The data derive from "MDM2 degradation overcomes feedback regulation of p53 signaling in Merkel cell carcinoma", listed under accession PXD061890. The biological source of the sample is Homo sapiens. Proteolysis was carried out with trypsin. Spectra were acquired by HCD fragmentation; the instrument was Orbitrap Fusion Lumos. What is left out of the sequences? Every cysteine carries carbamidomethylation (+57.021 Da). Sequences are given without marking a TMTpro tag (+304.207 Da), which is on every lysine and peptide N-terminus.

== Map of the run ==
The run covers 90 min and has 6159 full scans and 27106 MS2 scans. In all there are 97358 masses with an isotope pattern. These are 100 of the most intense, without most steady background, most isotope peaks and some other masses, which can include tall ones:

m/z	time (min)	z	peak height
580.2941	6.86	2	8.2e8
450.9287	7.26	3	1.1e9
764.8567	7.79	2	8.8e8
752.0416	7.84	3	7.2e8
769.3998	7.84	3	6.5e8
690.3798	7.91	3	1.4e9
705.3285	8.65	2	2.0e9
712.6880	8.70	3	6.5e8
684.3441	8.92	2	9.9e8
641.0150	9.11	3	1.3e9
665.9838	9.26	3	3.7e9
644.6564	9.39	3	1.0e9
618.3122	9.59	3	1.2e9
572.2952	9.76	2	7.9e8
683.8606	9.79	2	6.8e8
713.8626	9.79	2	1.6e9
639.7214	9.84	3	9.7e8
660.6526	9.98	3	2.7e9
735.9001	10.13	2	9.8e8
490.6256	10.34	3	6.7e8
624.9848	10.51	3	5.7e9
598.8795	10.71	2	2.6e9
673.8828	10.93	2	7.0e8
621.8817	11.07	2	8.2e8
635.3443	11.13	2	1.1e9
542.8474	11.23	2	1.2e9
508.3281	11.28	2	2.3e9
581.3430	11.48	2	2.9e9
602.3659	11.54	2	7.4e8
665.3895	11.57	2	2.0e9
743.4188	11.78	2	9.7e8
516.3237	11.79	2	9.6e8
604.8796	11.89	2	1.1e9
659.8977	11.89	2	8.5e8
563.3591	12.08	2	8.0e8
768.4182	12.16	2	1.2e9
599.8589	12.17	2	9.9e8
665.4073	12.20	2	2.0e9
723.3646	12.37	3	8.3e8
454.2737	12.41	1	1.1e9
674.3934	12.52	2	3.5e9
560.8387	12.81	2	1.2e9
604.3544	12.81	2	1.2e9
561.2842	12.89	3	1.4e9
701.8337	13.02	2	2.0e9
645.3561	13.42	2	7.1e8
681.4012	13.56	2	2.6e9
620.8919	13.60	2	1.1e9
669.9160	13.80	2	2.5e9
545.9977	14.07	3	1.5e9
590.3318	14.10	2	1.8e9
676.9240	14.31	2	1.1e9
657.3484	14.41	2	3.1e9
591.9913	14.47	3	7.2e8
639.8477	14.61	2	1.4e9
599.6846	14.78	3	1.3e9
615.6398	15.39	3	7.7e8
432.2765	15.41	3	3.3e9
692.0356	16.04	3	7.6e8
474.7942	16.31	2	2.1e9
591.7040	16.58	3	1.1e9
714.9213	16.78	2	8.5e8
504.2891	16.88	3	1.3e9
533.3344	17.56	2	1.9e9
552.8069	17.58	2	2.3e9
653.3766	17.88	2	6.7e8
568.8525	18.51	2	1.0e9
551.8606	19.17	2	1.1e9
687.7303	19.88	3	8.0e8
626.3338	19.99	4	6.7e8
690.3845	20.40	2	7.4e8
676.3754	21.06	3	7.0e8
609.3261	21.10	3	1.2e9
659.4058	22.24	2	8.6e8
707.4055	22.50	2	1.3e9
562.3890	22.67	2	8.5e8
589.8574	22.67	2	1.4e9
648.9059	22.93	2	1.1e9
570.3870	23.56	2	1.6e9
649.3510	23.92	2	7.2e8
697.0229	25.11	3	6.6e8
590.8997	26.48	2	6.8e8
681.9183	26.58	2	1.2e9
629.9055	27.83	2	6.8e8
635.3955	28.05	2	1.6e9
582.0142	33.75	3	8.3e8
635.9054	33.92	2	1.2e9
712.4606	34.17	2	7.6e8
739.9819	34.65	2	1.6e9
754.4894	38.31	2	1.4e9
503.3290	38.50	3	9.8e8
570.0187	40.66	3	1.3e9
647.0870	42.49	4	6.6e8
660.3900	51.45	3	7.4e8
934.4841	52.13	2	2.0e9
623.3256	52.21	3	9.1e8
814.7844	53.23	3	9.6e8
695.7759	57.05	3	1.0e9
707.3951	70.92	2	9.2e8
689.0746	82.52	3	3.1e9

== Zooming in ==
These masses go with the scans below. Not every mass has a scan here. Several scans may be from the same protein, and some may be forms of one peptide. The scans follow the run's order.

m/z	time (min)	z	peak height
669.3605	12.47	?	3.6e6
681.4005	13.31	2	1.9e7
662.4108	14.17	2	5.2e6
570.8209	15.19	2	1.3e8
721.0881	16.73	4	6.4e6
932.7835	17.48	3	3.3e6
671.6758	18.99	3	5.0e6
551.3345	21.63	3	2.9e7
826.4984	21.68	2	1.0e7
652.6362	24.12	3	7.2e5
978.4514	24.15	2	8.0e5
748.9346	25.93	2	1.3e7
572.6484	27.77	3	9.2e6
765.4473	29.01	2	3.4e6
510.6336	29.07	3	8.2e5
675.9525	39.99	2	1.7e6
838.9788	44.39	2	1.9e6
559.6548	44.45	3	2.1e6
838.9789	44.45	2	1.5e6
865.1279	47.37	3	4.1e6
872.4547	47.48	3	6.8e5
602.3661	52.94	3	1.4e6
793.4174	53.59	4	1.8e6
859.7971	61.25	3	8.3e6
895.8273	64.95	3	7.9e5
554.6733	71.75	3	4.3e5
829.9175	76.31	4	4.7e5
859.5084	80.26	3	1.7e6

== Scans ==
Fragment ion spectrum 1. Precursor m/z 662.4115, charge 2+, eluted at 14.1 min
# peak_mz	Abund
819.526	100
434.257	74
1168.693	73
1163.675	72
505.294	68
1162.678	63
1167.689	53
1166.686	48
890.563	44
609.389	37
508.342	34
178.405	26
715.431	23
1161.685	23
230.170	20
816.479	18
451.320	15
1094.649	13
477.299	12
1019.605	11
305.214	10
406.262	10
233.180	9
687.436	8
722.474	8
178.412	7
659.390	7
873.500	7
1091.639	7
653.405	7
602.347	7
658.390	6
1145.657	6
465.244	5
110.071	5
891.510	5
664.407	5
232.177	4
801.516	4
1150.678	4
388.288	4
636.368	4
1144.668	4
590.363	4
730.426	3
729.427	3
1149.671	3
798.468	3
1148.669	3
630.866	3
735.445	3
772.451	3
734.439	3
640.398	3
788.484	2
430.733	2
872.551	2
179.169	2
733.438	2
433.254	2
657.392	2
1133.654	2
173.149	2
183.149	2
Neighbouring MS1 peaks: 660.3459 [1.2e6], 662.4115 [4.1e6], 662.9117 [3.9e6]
Possible sequences:
1. EAPLTGK [99%]
Protein: Protein KRI1 homolog (KRI1, Q8N9T8)
Matched peaks: 451.320 is y1, 508.342 is y2, 609.389 is y3, 722.474 is y4, 819.526 is y5, 890.563 is y6, 434.257 is b1, 505.294 is b2, 602.347 is b3, 715.431 is b4, 816.479 is b5, 873.500 is b6, 801.516 is y5-H2O, 872.551 is y6-H2O, 798.468 is b5-H2O, 406.262 is a1, 477.299 is a2, 687.436 is a4, 788.484 is a5, 653.405 is p-H2O++, 305.214 is intact tag

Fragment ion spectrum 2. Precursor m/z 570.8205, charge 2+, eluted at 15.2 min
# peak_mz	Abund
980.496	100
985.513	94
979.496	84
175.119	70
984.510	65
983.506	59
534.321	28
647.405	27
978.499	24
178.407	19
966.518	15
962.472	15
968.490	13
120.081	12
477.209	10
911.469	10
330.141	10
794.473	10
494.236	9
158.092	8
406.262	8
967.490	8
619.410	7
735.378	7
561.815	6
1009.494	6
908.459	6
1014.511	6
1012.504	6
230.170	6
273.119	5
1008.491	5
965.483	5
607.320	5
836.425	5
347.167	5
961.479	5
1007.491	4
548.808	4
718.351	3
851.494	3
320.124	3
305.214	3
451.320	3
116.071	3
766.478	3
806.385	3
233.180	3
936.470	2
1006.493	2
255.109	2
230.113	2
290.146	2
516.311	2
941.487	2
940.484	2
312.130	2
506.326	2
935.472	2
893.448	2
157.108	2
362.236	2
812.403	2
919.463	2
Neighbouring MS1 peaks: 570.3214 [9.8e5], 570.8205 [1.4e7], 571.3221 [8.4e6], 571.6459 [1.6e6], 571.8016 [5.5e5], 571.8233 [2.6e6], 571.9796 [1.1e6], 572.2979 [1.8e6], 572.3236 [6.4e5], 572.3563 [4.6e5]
Possible sequences:
1. TQIFGDR [99%]
Protein: Protein argonaute-2 (AGO2, Q9UKV8)
Matched peaks: 175.119 is y1, 290.146 is y2, 347.167 is y3, 494.236 is y4, 607.320 is y5, 735.378 is y6, 406.262 is b1, 534.321 is b2, 647.405 is b3, 794.473 is b4, 851.494 is b5, 966.518 is b6, 157.108 is y1-H2O, 158.092 is y1-NH3, 273.119 is y2-NH3, 330.141 is y3-NH3, 477.209 is y4-NH3, 718.351 is y6-NH3, 516.311 is b2-H2O, 506.326 is a2, 619.410 is a3, 766.478 is a4, 561.815 is p-H2O++, 320.124 is FGD internal, 120.081 is imm F, 305.214 is intact tag

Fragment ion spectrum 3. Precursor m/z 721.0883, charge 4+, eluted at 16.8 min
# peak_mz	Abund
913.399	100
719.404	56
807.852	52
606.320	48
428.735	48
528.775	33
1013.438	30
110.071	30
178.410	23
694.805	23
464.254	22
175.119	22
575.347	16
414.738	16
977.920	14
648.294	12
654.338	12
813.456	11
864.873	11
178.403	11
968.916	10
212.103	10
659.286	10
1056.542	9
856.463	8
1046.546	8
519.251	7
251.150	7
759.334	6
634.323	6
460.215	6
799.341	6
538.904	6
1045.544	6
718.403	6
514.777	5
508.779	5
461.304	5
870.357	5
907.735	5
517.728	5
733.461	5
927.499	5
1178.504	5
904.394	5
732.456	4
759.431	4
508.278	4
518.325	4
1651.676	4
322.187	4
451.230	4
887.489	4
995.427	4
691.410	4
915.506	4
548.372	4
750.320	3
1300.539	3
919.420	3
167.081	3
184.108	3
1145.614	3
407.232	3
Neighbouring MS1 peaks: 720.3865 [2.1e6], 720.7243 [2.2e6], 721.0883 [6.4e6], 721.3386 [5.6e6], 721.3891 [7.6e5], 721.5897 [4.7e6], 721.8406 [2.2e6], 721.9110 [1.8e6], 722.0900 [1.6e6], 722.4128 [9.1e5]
Possible sequences:
1. WDLHAEPNPEAGPEDRDEGATDR [99%]
Protein: Diacylglycerol kinase zeta (DGKZ, Q13574)
Matched peaks: 175.119 is y1, 519.251 is y5, 648.294 is y6, 919.420 is y8, 460.215 is y8++, 517.728 is y9++, 659.286 is y12++, 694.805 is y13++, 807.852 is y15++, 538.904 is y15+++, 864.873 is y16++, 913.399 is y17++, 977.920 is y18++, 1013.438 is y19++, 606.320 is b2, 719.404 is b3, 856.463 is b4, 428.735 is b4++, 927.499 is b5, 464.254 is b5++, 1056.542 is b6, 528.775 is b6++, 634.323 is b8++, 1300.539 is y12-NH3, 750.320 is y14-H2O++, 799.341 is y15-NH3++, 904.394 is y17-H2O++, 968.916 is y18-H2O++, 691.410 is a3, 184.108 is PN-CO internal, 212.103 is PN internal, 251.150 is LH internal, 322.187 is LHA internal, 451.230 is LHAE internal, 110.071 is imm H

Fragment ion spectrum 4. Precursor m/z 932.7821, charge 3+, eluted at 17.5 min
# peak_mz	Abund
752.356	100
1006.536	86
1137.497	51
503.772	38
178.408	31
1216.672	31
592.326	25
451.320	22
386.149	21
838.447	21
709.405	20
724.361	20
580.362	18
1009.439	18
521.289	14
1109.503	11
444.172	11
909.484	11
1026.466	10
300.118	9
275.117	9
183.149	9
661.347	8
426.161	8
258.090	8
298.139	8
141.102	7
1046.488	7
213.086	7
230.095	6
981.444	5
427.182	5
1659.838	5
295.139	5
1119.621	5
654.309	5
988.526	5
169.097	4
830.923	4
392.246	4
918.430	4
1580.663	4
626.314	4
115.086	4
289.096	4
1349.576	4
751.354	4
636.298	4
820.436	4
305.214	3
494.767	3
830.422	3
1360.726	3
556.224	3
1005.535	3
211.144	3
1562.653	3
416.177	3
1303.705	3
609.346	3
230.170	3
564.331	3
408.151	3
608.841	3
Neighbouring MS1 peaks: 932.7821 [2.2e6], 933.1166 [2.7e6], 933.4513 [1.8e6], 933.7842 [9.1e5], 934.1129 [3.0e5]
Possible sequences:
1. SEACPCQPDSGSPLPAEEEK [99%]
Protein: Protein scribble homolog (SCRIB, Q14160)
Matched peaks: 451.320 is y1, 580.362 is y2, 709.405 is y3, 838.447 is y4, 909.484 is y5, 1006.536 is y6, 503.772 is y6++, 1119.621 is y7, 1216.672 is y8, 608.841 is y8++, 1303.705 is y9, 1360.726 is y10, 1659.838 is y13, 830.422 is y13++, 392.246 is b1, 521.289 is b2, 592.326 is b3, 752.356 is b4, 1009.439 is b6, 1137.497 is b7, 1349.576 is b9, 1580.663 is b12, 820.436 is y4-H2O, 988.526 is y6-H2O, 494.767 is y6-H2O++, 1562.653 is b12-H2O, 564.331 is a3, 724.361 is a4, 981.444 is a6, 1109.503 is a7, 141.102 is PA-CO internal, 169.097 is PA internal, 183.149 is PL-CO internal, 211.144 is PL internal, 213.086 is PD internal, 230.095 is CP-CO internal, 258.090 is CP internal, 289.096 is CQ internal, 298.139 is PAE internal, 300.118 is PDS internal, 386.149 is PCQ internal, 427.182 is PAEE internal, 444.172 is PDSGS internal, 556.224 is PAEEE internal, 305.214 is intact tag, 609.346 is y8++ isotope, 830.923 is y13++ isotope

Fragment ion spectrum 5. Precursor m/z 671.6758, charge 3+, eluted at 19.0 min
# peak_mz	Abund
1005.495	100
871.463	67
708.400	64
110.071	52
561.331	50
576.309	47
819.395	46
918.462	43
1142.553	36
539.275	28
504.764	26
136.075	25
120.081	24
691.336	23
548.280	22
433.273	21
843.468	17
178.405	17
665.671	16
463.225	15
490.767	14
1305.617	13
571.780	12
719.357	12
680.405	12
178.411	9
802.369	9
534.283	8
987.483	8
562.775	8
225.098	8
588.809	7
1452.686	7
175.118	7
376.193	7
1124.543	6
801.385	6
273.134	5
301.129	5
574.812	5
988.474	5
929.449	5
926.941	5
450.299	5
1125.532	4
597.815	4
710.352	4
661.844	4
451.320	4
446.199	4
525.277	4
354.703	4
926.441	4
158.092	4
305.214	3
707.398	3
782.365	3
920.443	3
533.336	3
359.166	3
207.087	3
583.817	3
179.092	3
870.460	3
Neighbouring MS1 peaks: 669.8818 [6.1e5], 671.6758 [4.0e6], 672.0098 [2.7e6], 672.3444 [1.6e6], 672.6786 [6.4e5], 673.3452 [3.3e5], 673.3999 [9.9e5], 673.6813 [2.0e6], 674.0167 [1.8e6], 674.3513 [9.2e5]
Possible sequences:
1. QQFYHSVQDLSGGSR [99%]
Protein: Serine/threonine-protein kinase A-Raf (ARAF, P10398)
Matched peaks: 175.118 is y1, 376.193 is y4, 463.225 is y5, 576.309 is y6, 691.336 is y7, 819.395 is y8, 918.462 is y9, 1005.495 is y10, 1142.553 is y11, 571.780 is y11++, 1305.617 is y12, 1452.686 is y13, 433.273 is b1, 561.331 is b2, 708.400 is b3, 871.463 is b4, 504.764 is b5++, 548.280 is b6++, 597.815 is b7++, 661.844 is b8++, 719.357 is b9++, 158.092 is y1-NH3, 359.166 is y4-NH3, 446.199 is y5-NH3, 801.385 is y8-H2O, 802.369 is y8-NH3, 987.483 is y10-H2O, 988.474 is y10-NH3, 1124.543 is y11-H2O, 1125.532 is y11-NH3, 562.775 is y11-H2O++, 782.365 is y14-NH3++, 539.275 is b6-H2O++, 588.809 is b7-H2O++, 710.352 is b9-H2O++, 533.336 is a2, 680.405 is a3, 843.468 is a4, 665.671 is p-H2O+++, 207.087 is HS-H2O internal, 225.098 is HS internal, 273.134 is YH-CO internal, 301.129 is YH internal, 110.071 is imm H, 120.081 is imm F, 136.075 is imm Y, 305.214 is intact tag

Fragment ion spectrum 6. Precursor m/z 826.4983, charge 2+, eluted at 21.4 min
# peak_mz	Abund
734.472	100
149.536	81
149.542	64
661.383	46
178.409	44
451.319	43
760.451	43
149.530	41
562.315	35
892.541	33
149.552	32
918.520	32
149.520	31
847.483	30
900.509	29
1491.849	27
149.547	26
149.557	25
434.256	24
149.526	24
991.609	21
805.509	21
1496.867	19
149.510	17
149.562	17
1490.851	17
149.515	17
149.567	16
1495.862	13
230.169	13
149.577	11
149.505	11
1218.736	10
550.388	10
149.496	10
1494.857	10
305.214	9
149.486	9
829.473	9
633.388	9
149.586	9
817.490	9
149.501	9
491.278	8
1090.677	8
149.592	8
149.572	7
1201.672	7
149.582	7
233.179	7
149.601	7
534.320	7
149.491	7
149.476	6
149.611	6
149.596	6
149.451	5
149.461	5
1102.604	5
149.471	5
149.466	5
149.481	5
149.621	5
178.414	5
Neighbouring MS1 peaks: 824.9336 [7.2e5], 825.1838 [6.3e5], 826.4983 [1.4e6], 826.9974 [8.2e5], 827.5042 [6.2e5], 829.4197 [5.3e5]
Possible sequences:
1. EGAVVSAPSVK [99%]
Protein: Protein scribble homolog (SCRIB, Q14160)
Matched peaks: 451.319 is y1, 550.388 is y2, 734.472 is y4, 805.509 is y5, 892.541 is y6, 991.609 is y7, 1090.677 is y8, 1218.736 is y10, 434.256 is b1, 491.278 is b2, 562.315 is b3, 661.383 is b4, 760.451 is b5, 847.483 is b6, 918.520 is b7, 1102.604 is b9, 1201.672 is b10, 829.473 is b6-H2O, 900.509 is b7-H2O, 534.320 is a3, 633.388 is a4, 817.490 is p-H2O++, 305.214 is intact tag

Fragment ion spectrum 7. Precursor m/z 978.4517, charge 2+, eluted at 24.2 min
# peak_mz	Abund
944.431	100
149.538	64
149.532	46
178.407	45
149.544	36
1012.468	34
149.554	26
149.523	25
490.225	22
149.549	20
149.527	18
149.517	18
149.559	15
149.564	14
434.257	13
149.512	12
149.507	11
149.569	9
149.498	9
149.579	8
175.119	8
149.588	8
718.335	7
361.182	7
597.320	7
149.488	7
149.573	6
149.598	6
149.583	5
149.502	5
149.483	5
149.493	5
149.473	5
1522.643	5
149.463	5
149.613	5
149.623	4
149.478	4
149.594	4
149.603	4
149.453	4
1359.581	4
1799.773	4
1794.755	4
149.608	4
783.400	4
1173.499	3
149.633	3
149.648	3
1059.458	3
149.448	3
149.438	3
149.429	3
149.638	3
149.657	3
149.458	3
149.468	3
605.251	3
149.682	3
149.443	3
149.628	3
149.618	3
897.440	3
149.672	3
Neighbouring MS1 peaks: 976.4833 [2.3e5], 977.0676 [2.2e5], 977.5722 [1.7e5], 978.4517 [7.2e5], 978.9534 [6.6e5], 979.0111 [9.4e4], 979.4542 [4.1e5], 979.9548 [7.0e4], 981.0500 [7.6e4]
Possible sequences:
1. EYWNDPELDEGER [99%]
Protein: Protein KRI1 homolog (KRI1, Q8N9T8)
Matched peaks: 175.119 is y1, 361.182 is y3, 490.225 is y4, 605.251 is y5, 718.335 is y6, 944.431 is y8, 1059.458 is y9, 1173.499 is y10, 1359.581 is y11, 1522.643 is y12, 434.257 is b1, 597.320 is b2, 783.400 is b3, 897.440 is b4, 1012.468 is b5

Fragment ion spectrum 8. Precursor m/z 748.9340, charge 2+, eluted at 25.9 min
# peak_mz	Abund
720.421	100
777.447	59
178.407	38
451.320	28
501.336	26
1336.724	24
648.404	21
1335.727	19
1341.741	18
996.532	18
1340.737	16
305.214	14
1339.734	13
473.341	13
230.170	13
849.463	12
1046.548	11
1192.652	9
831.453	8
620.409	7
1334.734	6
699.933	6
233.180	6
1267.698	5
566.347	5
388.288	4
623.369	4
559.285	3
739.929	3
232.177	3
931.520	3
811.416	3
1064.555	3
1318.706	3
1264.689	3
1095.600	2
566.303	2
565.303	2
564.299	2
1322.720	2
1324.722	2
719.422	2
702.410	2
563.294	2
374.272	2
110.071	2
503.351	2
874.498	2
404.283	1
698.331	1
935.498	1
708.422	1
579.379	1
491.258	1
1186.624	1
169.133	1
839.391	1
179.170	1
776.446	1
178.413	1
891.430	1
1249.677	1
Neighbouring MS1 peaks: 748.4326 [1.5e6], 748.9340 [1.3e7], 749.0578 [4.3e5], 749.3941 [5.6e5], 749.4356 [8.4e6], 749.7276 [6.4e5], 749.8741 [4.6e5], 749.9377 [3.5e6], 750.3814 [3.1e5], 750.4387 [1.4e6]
Possible sequences:
1. PVFEPGDK [99%]
Protein: Protein KRI1 homolog (KRI1, Q8N9T8)
Matched peaks: 451.320 is y1, 566.347 is y2, 623.369 is y3, 720.421 is y4, 849.463 is y5, 996.532 is y6, 1095.600 is y7, 501.336 is b2, 648.404 is b3, 777.447 is b4, 874.498 is b5, 931.520 is b6, 1046.548 is b7, 702.410 is y4-H2O, 831.453 is y5-H2O, 374.272 is a1, 473.341 is a2, 620.409 is a3, 739.929 is p-H2O++, 305.214 is intact tag

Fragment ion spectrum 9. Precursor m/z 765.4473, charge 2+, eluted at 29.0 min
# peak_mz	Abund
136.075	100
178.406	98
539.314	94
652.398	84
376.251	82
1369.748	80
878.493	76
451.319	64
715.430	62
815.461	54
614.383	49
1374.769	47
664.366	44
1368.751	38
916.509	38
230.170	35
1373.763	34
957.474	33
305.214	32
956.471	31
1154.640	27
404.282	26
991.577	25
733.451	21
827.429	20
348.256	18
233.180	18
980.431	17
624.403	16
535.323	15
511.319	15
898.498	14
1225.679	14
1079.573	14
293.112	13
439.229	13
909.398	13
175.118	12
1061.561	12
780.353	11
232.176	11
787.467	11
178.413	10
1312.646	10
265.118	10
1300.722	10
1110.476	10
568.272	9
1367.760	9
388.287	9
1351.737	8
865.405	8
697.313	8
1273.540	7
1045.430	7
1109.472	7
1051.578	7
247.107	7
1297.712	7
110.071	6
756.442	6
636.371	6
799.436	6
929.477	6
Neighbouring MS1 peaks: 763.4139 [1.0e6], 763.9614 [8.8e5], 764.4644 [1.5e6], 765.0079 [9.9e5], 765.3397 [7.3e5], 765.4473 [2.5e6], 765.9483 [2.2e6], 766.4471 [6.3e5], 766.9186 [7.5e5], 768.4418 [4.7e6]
Possible sequences:
1. AYIYTYK [99%]
Protein: Cell death-inducing p53-target protein 1 (CDIP1, Q9H305)
Matched peaks: 451.319 is y1, 614.383 is y2, 715.430 is y3, 878.493 is y4, 991.577 is y5, 1154.640 is y6, 376.251 is b1, 539.314 is b2, 652.398 is b3, 815.461 is b4, 916.509 is b5, 1079.573 is b6, 898.498 is b5-H2O, 1061.561 is b6-H2O, 348.256 is a1, 511.319 is a2, 624.403 is a3, 787.467 is a4, 1051.578 is a6, 756.442 is p-H2O++, 247.107 is YT-H2O internal, 265.118 is YT internal, 136.075 is imm Y, 305.214 is intact tag

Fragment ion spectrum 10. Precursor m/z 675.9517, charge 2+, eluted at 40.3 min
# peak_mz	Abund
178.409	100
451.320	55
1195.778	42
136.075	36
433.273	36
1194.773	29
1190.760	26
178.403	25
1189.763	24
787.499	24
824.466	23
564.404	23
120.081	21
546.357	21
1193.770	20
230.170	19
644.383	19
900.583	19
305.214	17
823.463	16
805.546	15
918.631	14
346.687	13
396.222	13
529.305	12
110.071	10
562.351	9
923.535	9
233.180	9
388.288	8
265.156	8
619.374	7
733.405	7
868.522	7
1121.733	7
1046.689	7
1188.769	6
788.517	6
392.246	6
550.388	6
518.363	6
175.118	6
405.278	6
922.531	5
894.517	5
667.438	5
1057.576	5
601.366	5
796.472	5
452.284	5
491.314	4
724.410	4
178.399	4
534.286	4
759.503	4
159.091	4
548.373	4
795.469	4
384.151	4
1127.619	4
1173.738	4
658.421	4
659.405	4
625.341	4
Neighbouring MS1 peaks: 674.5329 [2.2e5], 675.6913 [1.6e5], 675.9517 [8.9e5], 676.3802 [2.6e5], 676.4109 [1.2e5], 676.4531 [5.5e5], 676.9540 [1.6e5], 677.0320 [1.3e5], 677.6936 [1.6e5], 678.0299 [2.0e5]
Possible sequences:
1. QLGAILK [80%]
Protein: Malonyl-CoA-acyl carrier protein transacylase, mitochondrial (MCAT, Q8IVS2), if the peptide is right
Matched peaks: 451.320 is y1, 564.404 is y2, 805.546 is y5, 918.631 is y6, 433.273 is b1, 546.357 is b2, 787.499 is b5, 900.583 is b6, 788.517 is y5-NH3, 405.278 is a1, 518.363 is a2, 759.503 is a5, 667.438 is p-NH3++, 305.214 is intact tag

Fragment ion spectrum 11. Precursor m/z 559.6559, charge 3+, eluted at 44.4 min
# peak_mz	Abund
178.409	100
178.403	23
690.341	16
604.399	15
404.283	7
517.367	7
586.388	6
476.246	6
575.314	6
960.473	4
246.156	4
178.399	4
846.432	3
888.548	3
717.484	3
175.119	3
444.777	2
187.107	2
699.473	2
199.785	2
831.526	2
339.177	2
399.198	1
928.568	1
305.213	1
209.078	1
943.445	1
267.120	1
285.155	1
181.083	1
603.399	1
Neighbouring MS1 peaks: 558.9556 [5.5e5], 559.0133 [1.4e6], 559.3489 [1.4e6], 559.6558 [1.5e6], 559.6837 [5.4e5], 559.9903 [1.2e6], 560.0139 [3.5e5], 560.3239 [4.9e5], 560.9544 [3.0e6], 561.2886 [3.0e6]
Possible sequences:
1. VLSINGVDVTEAR [99%]
Protein: Protein scribble homolog (SCRIB, Q14160)
Matched peaks: 175.119 is y1, 246.156 is y2, 476.246 is y4, 575.314 is y5, 690.341 is y6, 846.432 is y8, 960.473 is y9, 404.283 is b1, 517.367 is b2, 604.399 is b3, 717.484 is b4, 831.526 is b5, 888.548 is b6, 943.445 is y9-NH3, 586.388 is b3-H2O, 699.473 is b4-H2O, 285.155 is ING internal, 305.213 is intact tag

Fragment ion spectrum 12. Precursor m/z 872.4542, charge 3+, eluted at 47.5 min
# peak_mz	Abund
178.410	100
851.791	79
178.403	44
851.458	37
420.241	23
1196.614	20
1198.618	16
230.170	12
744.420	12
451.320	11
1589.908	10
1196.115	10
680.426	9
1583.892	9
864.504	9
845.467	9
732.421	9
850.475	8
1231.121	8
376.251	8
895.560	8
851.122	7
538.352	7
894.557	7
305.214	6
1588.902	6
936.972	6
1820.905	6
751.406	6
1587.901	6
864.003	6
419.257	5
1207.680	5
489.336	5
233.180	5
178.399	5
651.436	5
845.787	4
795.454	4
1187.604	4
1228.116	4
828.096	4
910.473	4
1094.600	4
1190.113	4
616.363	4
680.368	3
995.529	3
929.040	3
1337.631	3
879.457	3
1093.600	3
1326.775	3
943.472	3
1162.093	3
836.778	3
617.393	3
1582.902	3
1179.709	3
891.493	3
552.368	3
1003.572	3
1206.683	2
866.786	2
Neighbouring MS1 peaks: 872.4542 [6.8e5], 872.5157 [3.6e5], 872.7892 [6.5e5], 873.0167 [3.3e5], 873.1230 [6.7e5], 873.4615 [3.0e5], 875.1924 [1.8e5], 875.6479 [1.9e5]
Possible sequences:
1. AIQDGTIVLM[Oxidation]GTYDDGATK, carrying a sodium ion in place of a proton (+21.982 Da) at an undetermined site [40%]
Protein: Protein FAM3C (FAM3C, Q92520), if the peptide is right
Matched peaks: 451.320 is y1, 552.368 is y2, 680.426 is y4, 795.454 is y5, 376.251 is b1, 489.336 is b2, 617.393 is b3, 732.421 is b4, 1003.572 is b7, 1820.905 is b14, 851.122 is p-CH4SO+++, 866.786 is p-NH3+++, 305.214 is intact tag

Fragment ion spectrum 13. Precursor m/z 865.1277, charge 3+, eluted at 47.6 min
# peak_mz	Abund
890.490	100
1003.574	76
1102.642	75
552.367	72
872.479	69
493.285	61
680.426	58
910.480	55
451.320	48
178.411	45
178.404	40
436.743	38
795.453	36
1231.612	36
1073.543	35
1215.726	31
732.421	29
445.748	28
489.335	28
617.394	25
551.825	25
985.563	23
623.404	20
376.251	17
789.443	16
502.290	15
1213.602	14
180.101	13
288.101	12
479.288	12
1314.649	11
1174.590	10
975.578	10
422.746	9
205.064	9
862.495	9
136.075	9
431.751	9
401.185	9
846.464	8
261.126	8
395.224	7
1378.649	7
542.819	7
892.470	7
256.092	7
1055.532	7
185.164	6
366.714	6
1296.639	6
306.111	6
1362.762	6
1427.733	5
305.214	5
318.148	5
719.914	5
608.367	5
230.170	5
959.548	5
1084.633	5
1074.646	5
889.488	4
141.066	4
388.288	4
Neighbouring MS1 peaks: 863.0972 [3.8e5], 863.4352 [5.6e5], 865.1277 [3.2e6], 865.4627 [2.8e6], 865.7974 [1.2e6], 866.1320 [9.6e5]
Possible sequences:
1. AIQDGTIVLM[Oxidation]GTYDDGATK [99%]
Protein: Protein FAM3C (FAM3C, Q92520)
Matched peaks: 451.320 is y1, 552.367 is y2, 623.404 is y3, 680.426 is y4, 795.453 is y5, 910.480 is y6, 1073.543 is y7, 1174.590 is y8, 1231.612 is y9, 1378.649 is y10, 376.251 is b1, 489.335 is b2, 617.394 is b3, 732.421 is b4, 789.443 is b5, 890.490 is b6, 1003.574 is b7, 1102.642 is b8, 1215.726 is b9, 1362.762 is b10, 892.470 is y6-H2O, 1055.532 is y7-H2O, 1213.602 is y9-H2O, 1314.649 is y10-CH4SO, 1427.733 is y11-CH4SO, 872.479 is b6-H2O, 985.563 is b7-H2O, 1084.633 is b8-H2O, 862.495 is a6, 975.578 is a7, 1074.646 is a8, 205.064 is M[Oxidation]G internal, 261.126 is LM[Oxidation] internal, 288.101 is M[Oxidation]GT-H2O internal, 306.111 is M[Oxidation]GT internal, 318.148 is LM[Oxidation]G internal, 136.075 is imm Y, 305.214 is intact tag

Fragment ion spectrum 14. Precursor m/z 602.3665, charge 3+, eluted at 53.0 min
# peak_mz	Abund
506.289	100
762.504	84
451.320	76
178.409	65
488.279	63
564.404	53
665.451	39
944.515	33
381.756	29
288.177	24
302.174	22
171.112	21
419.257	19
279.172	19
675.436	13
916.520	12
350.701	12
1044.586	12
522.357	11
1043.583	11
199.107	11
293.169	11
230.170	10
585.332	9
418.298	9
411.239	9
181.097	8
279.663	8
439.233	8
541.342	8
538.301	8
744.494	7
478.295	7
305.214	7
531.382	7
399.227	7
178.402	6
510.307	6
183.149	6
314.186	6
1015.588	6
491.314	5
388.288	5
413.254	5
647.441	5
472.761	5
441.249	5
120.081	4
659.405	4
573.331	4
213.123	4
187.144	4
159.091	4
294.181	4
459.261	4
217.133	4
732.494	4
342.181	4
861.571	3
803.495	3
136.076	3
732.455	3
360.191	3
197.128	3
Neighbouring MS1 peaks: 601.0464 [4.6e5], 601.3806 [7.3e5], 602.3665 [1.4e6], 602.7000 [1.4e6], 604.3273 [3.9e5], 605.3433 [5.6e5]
Possible sequences:
1. NSPPPFVPTLK [99%]
Protein: Citron Rho-interacting kinase (CIT, O14578)
Matched peaks: 451.320 is y1, 564.404 is y2, 665.451 is y3, 762.504 is y4, 381.756 is y4++, 861.571 is y5, 419.257 is b1, 506.289 is b2, 944.515 is b6, 1043.583 is b7, 647.441 is y3-H2O, 744.494 is y4-H2O, 488.279 is b2-H2O, 585.332 is b3-H2O, 478.295 is a2, 916.520 is a6, 1015.588 is a7, 171.112 is PT-CO internal, 181.097 is PT-H2O internal, 197.128 is VP internal, 199.107 is PT internal, 342.181 is PPF internal, 439.233 is PPPF internal, 441.249 is PPFV internal, 538.301 is PPPFV internal, 120.081 is imm F, 305.214 is intact tag, 1044.586 is b7 isotope

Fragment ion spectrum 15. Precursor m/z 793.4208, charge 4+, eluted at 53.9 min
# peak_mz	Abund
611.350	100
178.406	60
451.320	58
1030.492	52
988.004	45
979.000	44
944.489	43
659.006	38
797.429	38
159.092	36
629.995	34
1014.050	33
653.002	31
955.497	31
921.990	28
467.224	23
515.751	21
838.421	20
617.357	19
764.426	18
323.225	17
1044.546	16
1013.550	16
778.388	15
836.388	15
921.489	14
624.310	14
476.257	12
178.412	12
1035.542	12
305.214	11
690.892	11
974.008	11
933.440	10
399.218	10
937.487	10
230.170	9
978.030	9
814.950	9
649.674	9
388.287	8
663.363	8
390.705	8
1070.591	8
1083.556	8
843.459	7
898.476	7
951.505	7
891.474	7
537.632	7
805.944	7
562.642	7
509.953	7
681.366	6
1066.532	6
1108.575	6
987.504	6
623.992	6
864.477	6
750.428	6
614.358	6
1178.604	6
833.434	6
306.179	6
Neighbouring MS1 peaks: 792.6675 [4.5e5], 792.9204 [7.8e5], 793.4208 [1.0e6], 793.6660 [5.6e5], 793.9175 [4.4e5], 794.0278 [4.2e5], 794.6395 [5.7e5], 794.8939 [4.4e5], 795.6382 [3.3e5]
Possible sequences:
1. SSSTGNLLDKDDLAIPPPDYGAASR via the M+2 peak [90%]
Protein: BAR/IMD domain-containing adapter protein 2 (BAIAP2, Q9UQB8)
Matched peaks: 624.310 is y6, 836.388 is y8, 933.440 is y9, 467.224 is y9++, 1030.492 is y10, 515.751 is y10++, 838.421 is b6, 951.505 is b7, 921.489 is b12++, 978.030 is b13++, 1013.550 is b14++, 305.214 is intact tag, 921.990 is b12++ isotope, 1014.050 is b14++ isotope

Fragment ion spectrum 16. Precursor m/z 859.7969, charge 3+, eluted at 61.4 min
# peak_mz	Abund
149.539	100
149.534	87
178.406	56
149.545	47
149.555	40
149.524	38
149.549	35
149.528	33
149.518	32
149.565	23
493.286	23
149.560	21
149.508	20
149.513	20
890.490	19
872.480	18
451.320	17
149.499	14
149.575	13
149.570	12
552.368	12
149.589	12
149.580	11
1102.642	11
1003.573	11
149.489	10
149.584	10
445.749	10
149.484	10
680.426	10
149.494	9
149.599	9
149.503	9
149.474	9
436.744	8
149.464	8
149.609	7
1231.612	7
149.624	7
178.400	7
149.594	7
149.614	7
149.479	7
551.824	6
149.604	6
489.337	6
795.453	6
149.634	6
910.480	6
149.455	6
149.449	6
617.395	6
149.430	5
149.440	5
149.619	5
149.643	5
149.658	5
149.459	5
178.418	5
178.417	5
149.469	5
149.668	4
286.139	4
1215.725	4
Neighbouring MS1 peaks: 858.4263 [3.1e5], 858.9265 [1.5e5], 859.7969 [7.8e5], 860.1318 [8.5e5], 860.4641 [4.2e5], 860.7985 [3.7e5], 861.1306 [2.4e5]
Relative to scan 13, the neutral mass is about 15.99 Da lighter. Shared peaks include that scan's b8, b9, y1, y2, y4, y5, y6 and y9.
Possible sequences:
1. AIQDGTIVLMGTYDDGATK [90%]
Protein: Protein FAM3C (FAM3C, Q92520)
Matched peaks: 451.320 is y1, 552.368 is y2, 680.426 is y4, 795.453 is y5, 910.480 is y6, 1231.612 is y9, 489.337 is b2, 617.395 is b3, 890.490 is b6, 1003.573 is b7, 1102.642 is b8, 1215.725 is b9, 872.480 is b6-H2O

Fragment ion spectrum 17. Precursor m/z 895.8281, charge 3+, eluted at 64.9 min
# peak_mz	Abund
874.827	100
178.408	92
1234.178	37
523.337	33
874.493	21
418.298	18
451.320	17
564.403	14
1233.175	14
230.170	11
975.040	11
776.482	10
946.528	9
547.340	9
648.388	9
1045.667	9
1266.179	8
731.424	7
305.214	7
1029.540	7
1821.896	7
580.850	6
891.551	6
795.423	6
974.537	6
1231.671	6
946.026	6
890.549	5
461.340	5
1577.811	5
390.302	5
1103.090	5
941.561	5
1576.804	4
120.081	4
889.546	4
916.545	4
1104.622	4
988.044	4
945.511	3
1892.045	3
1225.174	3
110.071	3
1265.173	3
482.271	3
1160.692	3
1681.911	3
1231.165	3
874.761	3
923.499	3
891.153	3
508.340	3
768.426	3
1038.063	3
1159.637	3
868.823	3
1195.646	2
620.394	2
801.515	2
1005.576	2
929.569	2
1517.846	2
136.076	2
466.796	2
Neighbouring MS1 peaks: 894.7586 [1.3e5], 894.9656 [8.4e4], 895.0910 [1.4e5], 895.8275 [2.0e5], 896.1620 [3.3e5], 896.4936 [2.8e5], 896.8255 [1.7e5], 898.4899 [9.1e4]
Possible sequences:
1. LETM[Oxidation]PLYLEDDIRPDIK [99%]
Protein: Stearoyl-CoA desaturase (SCD, O00767)
Matched peaks: 451.320 is y1, 564.403 is y2, 776.482 is y4, 466.796 is y5++, 1045.667 is y6, 523.337 is y6++, 1160.692 is y7, 580.850 is y7++, 1517.846 is y10, 946.026 is y13++, 418.298 is b1, 547.340 is b2, 648.388 is b3, 795.423 is b4, 731.424 is b4-CH4SO, 941.561 is b6-CH4SO, 1104.622 is b7-CH4SO, 1576.804 is b11-CH4SO, 390.302 is a1, 620.394 is a3, 874.493 is p-CH4SO+++, 482.271 is DIRP internal, 136.076 is imm Y, 305.214 is intact tag, 946.528 is y13++ isotope, 1577.811 is b11-CH4SO isotope

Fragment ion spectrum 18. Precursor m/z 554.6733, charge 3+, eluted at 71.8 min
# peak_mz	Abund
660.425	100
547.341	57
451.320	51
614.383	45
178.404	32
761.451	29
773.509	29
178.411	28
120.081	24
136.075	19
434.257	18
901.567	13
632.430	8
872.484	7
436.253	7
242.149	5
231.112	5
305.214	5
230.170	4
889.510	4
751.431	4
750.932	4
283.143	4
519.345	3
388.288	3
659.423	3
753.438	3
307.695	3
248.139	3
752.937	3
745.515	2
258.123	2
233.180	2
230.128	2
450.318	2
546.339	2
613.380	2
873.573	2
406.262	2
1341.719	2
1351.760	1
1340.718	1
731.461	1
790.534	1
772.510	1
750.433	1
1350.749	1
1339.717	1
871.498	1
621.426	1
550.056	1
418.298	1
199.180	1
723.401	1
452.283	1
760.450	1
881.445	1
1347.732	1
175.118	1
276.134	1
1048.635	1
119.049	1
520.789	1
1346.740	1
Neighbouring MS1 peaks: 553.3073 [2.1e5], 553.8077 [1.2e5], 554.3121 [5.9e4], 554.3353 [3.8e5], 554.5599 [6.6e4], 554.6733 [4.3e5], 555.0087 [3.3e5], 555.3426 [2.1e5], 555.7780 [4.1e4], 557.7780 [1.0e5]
Possible sequences:
1. ELLIQFYK [99%]
Protein: Protein argonaute-2 (AGO2, Q9UKV8) (or a close relative)
Matched peaks: 451.320 is y1, 614.383 is y2, 307.695 is y2++, 761.451 is y3, 889.510 is y4, 434.257 is b1, 547.341 is b2, 660.425 is b3, 773.509 is b4, 901.567 is b5, 1048.635 is b6, 871.498 is y4-H2O, 872.484 is y4-NH3, 406.262 is a1, 519.345 is a2, 632.430 is a3, 745.515 is a4, 873.573 is a5, 242.149 is IQ internal, 248.139 is QF-CO internal, 276.134 is QF internal, 120.081 is imm F, 136.075 is imm Y, 305.214 is intact tag

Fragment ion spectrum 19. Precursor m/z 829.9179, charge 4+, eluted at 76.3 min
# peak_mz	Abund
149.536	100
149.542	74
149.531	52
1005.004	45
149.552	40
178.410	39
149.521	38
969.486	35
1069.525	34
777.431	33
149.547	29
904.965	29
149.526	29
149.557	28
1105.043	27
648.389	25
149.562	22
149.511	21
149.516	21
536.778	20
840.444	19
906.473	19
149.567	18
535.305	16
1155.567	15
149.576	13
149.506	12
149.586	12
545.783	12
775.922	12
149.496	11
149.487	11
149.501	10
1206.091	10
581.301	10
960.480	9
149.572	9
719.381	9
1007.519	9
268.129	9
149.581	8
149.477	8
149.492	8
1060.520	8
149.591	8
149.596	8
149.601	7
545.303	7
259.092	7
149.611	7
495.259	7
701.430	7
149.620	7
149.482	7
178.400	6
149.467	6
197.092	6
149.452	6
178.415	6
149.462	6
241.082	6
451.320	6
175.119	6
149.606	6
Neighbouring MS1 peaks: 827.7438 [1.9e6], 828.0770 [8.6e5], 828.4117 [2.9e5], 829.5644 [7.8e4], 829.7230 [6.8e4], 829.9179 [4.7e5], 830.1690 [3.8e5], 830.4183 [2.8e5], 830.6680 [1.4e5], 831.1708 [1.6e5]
Possible sequences:
1. TELEETTAEAEEEIQALTAHRDEIQR [99%]
Protein: Citron Rho-interacting kinase (CIT, O14578)
Matched peaks: 175.119 is y1, 545.303 is y4, 719.381 is y12++, 775.922 is y13++, 840.444 is y14++, 904.965 is y15++, 969.486 is y16++, 1005.004 is y17++, 1069.525 is y18++, 1105.043 is y19++, 1155.567 is y20++, 1206.091 is y21++, 535.305 is b2, 648.389 is b3, 777.431 is b4, 906.473 is b5, 1007.519 is b6, 960.480 is y16-H2O++, 1060.520 is y18-H2O++

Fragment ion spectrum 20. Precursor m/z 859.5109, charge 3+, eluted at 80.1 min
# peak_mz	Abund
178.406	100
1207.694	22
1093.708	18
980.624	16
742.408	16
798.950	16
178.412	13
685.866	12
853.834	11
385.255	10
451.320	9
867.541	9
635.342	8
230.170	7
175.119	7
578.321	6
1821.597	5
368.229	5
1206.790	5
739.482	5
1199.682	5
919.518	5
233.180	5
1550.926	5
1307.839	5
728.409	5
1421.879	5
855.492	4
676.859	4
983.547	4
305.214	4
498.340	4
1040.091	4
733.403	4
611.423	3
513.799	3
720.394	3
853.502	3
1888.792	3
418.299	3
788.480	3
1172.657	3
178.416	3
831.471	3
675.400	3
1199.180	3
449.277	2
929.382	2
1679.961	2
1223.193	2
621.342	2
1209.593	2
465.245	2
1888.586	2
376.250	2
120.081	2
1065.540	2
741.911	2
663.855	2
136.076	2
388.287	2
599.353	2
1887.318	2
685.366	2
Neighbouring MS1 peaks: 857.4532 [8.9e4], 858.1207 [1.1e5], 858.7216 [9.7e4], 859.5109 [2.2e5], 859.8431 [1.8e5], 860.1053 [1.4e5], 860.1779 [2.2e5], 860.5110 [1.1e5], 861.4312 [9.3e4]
Possible sequences:
1. CKEENTIILQQLLPLR [99%]
Protein: Neurolysin, mitochondrial (NLN, Q9BYT8)
Matched peaks: 175.119 is y1, 385.255 is y3, 498.340 is y4, 611.423 is y5, 739.482 is y6, 867.541 is y7, 980.624 is y8, 1093.708 is y9, 1206.790 is y10, 1307.839 is y11, 1421.879 is y12, 1550.926 is y13, 1679.961 is y14, 465.245 is b1, 449.277 is b2++, 513.799 is b3++, 578.321 is b4++, 635.342 is b5++, 685.866 is b6++, 742.408 is b7++, 798.950 is b8++, 855.492 is b9++, 919.518 is b10++, 983.547 is b11++, 1040.091 is b12++, 368.229 is y3-NH3, 676.859 is b6-H2O++, 733.403 is b7-H2O++, 853.502 is p-H2O+++, 853.834 is p-NH3+++, 305.214 is intact tag

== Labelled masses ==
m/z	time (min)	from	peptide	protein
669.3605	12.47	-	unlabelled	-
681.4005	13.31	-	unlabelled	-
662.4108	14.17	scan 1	EAPLTGK	KRI1
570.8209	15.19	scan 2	TQIFGDR	AGO2
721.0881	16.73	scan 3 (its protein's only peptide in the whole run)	WDLHAEPNPEAGPEDRDEGATDR	DGKZ (rests on one peptide)
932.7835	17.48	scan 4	SEACPCQPDSGSPLPAEEEK	SCRIB
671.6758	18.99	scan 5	QQFYHSVQDLSGGSR	ARAF
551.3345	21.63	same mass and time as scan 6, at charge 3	EGAVVSAPSVK	SCRIB
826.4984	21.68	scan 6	EGAVVSAPSVK	SCRIB
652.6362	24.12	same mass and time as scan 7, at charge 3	EYWNDPELDEGER	KRI1
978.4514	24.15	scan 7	EYWNDPELDEGER	KRI1
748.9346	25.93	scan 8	PVFEPGDK	KRI1
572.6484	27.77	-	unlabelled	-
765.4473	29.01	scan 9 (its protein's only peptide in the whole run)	AYIYTYK	CDIP1 (rests on one peptide)
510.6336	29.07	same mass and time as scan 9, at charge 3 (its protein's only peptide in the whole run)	AYIYTYK	CDIP1 (rests on one peptide)
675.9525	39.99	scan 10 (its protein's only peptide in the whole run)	QLGAILK (uncertain)	MCAT, if the peptide is right (rests on one peptide)
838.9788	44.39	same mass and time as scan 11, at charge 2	VLSINGVDVTEAR	SCRIB
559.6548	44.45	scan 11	VLSINGVDVTEAR	SCRIB
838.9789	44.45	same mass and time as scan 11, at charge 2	VLSINGVDVTEAR	SCRIB
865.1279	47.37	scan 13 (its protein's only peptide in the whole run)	AIQDGTIVLM[Oxidation]GTYDDGATK	FAM3C (rests on one peptide)
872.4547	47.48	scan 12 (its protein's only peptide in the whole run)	AIQDGTIVLM[Oxidation]GTYDDGATK with a sodium ion in place of a proton (+21.982 Da) (unlocalised) (only a guess)	FAM3C, if the peptide is right (rests on one peptide)
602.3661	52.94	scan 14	NSPPPFVPTLK	CIT
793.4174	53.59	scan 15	SSSTGNLLDKDDLAIPPPDYGAASR via the M+2 peak	BAIAP2
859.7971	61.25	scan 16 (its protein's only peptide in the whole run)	AIQDGTIVLMGTYDDGATK	FAM3C (rests on one peptide)
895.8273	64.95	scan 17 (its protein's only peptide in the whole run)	LETM[Oxidation]PLYLEDDIRPDIK	SCD (rests on one peptide)
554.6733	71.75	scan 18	ELLIQFYK	AGO2 (or a close relative)
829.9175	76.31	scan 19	TELEETTAEAEEEIQALTAHRDEIQR	CIT
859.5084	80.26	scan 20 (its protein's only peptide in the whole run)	CKEENTIILQQLLPLR	NLN (rests on one peptide)

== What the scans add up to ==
- Scans 1, 7 and 8: 3 peptides of Protein KRI1 homolog (KRI1, Q8N9T8). These scans cover residues 226-238, 469-475 and 491-498 of its 703 residues.
- Scans 2 and 18: 2 peptides of Protein argonaute-2 (AGO2, Q9UKV8). These scans cover residues 84-90 and 648-655 of its 859 residues. 1 of the peptides could also come from a close relative.
- Scans 4, 6 and 11: 3 peptides of Protein scribble homolog (SCRIB, Q14160). These scans cover residues 493-512, 695-705 and 915-927 of its 1655 residues.
- Scans 14 and 19: 2 peptides of Citron Rho-interacting kinase (CIT, O14578). These scans cover residues 370-380 and 909-934 of its 2027 residues.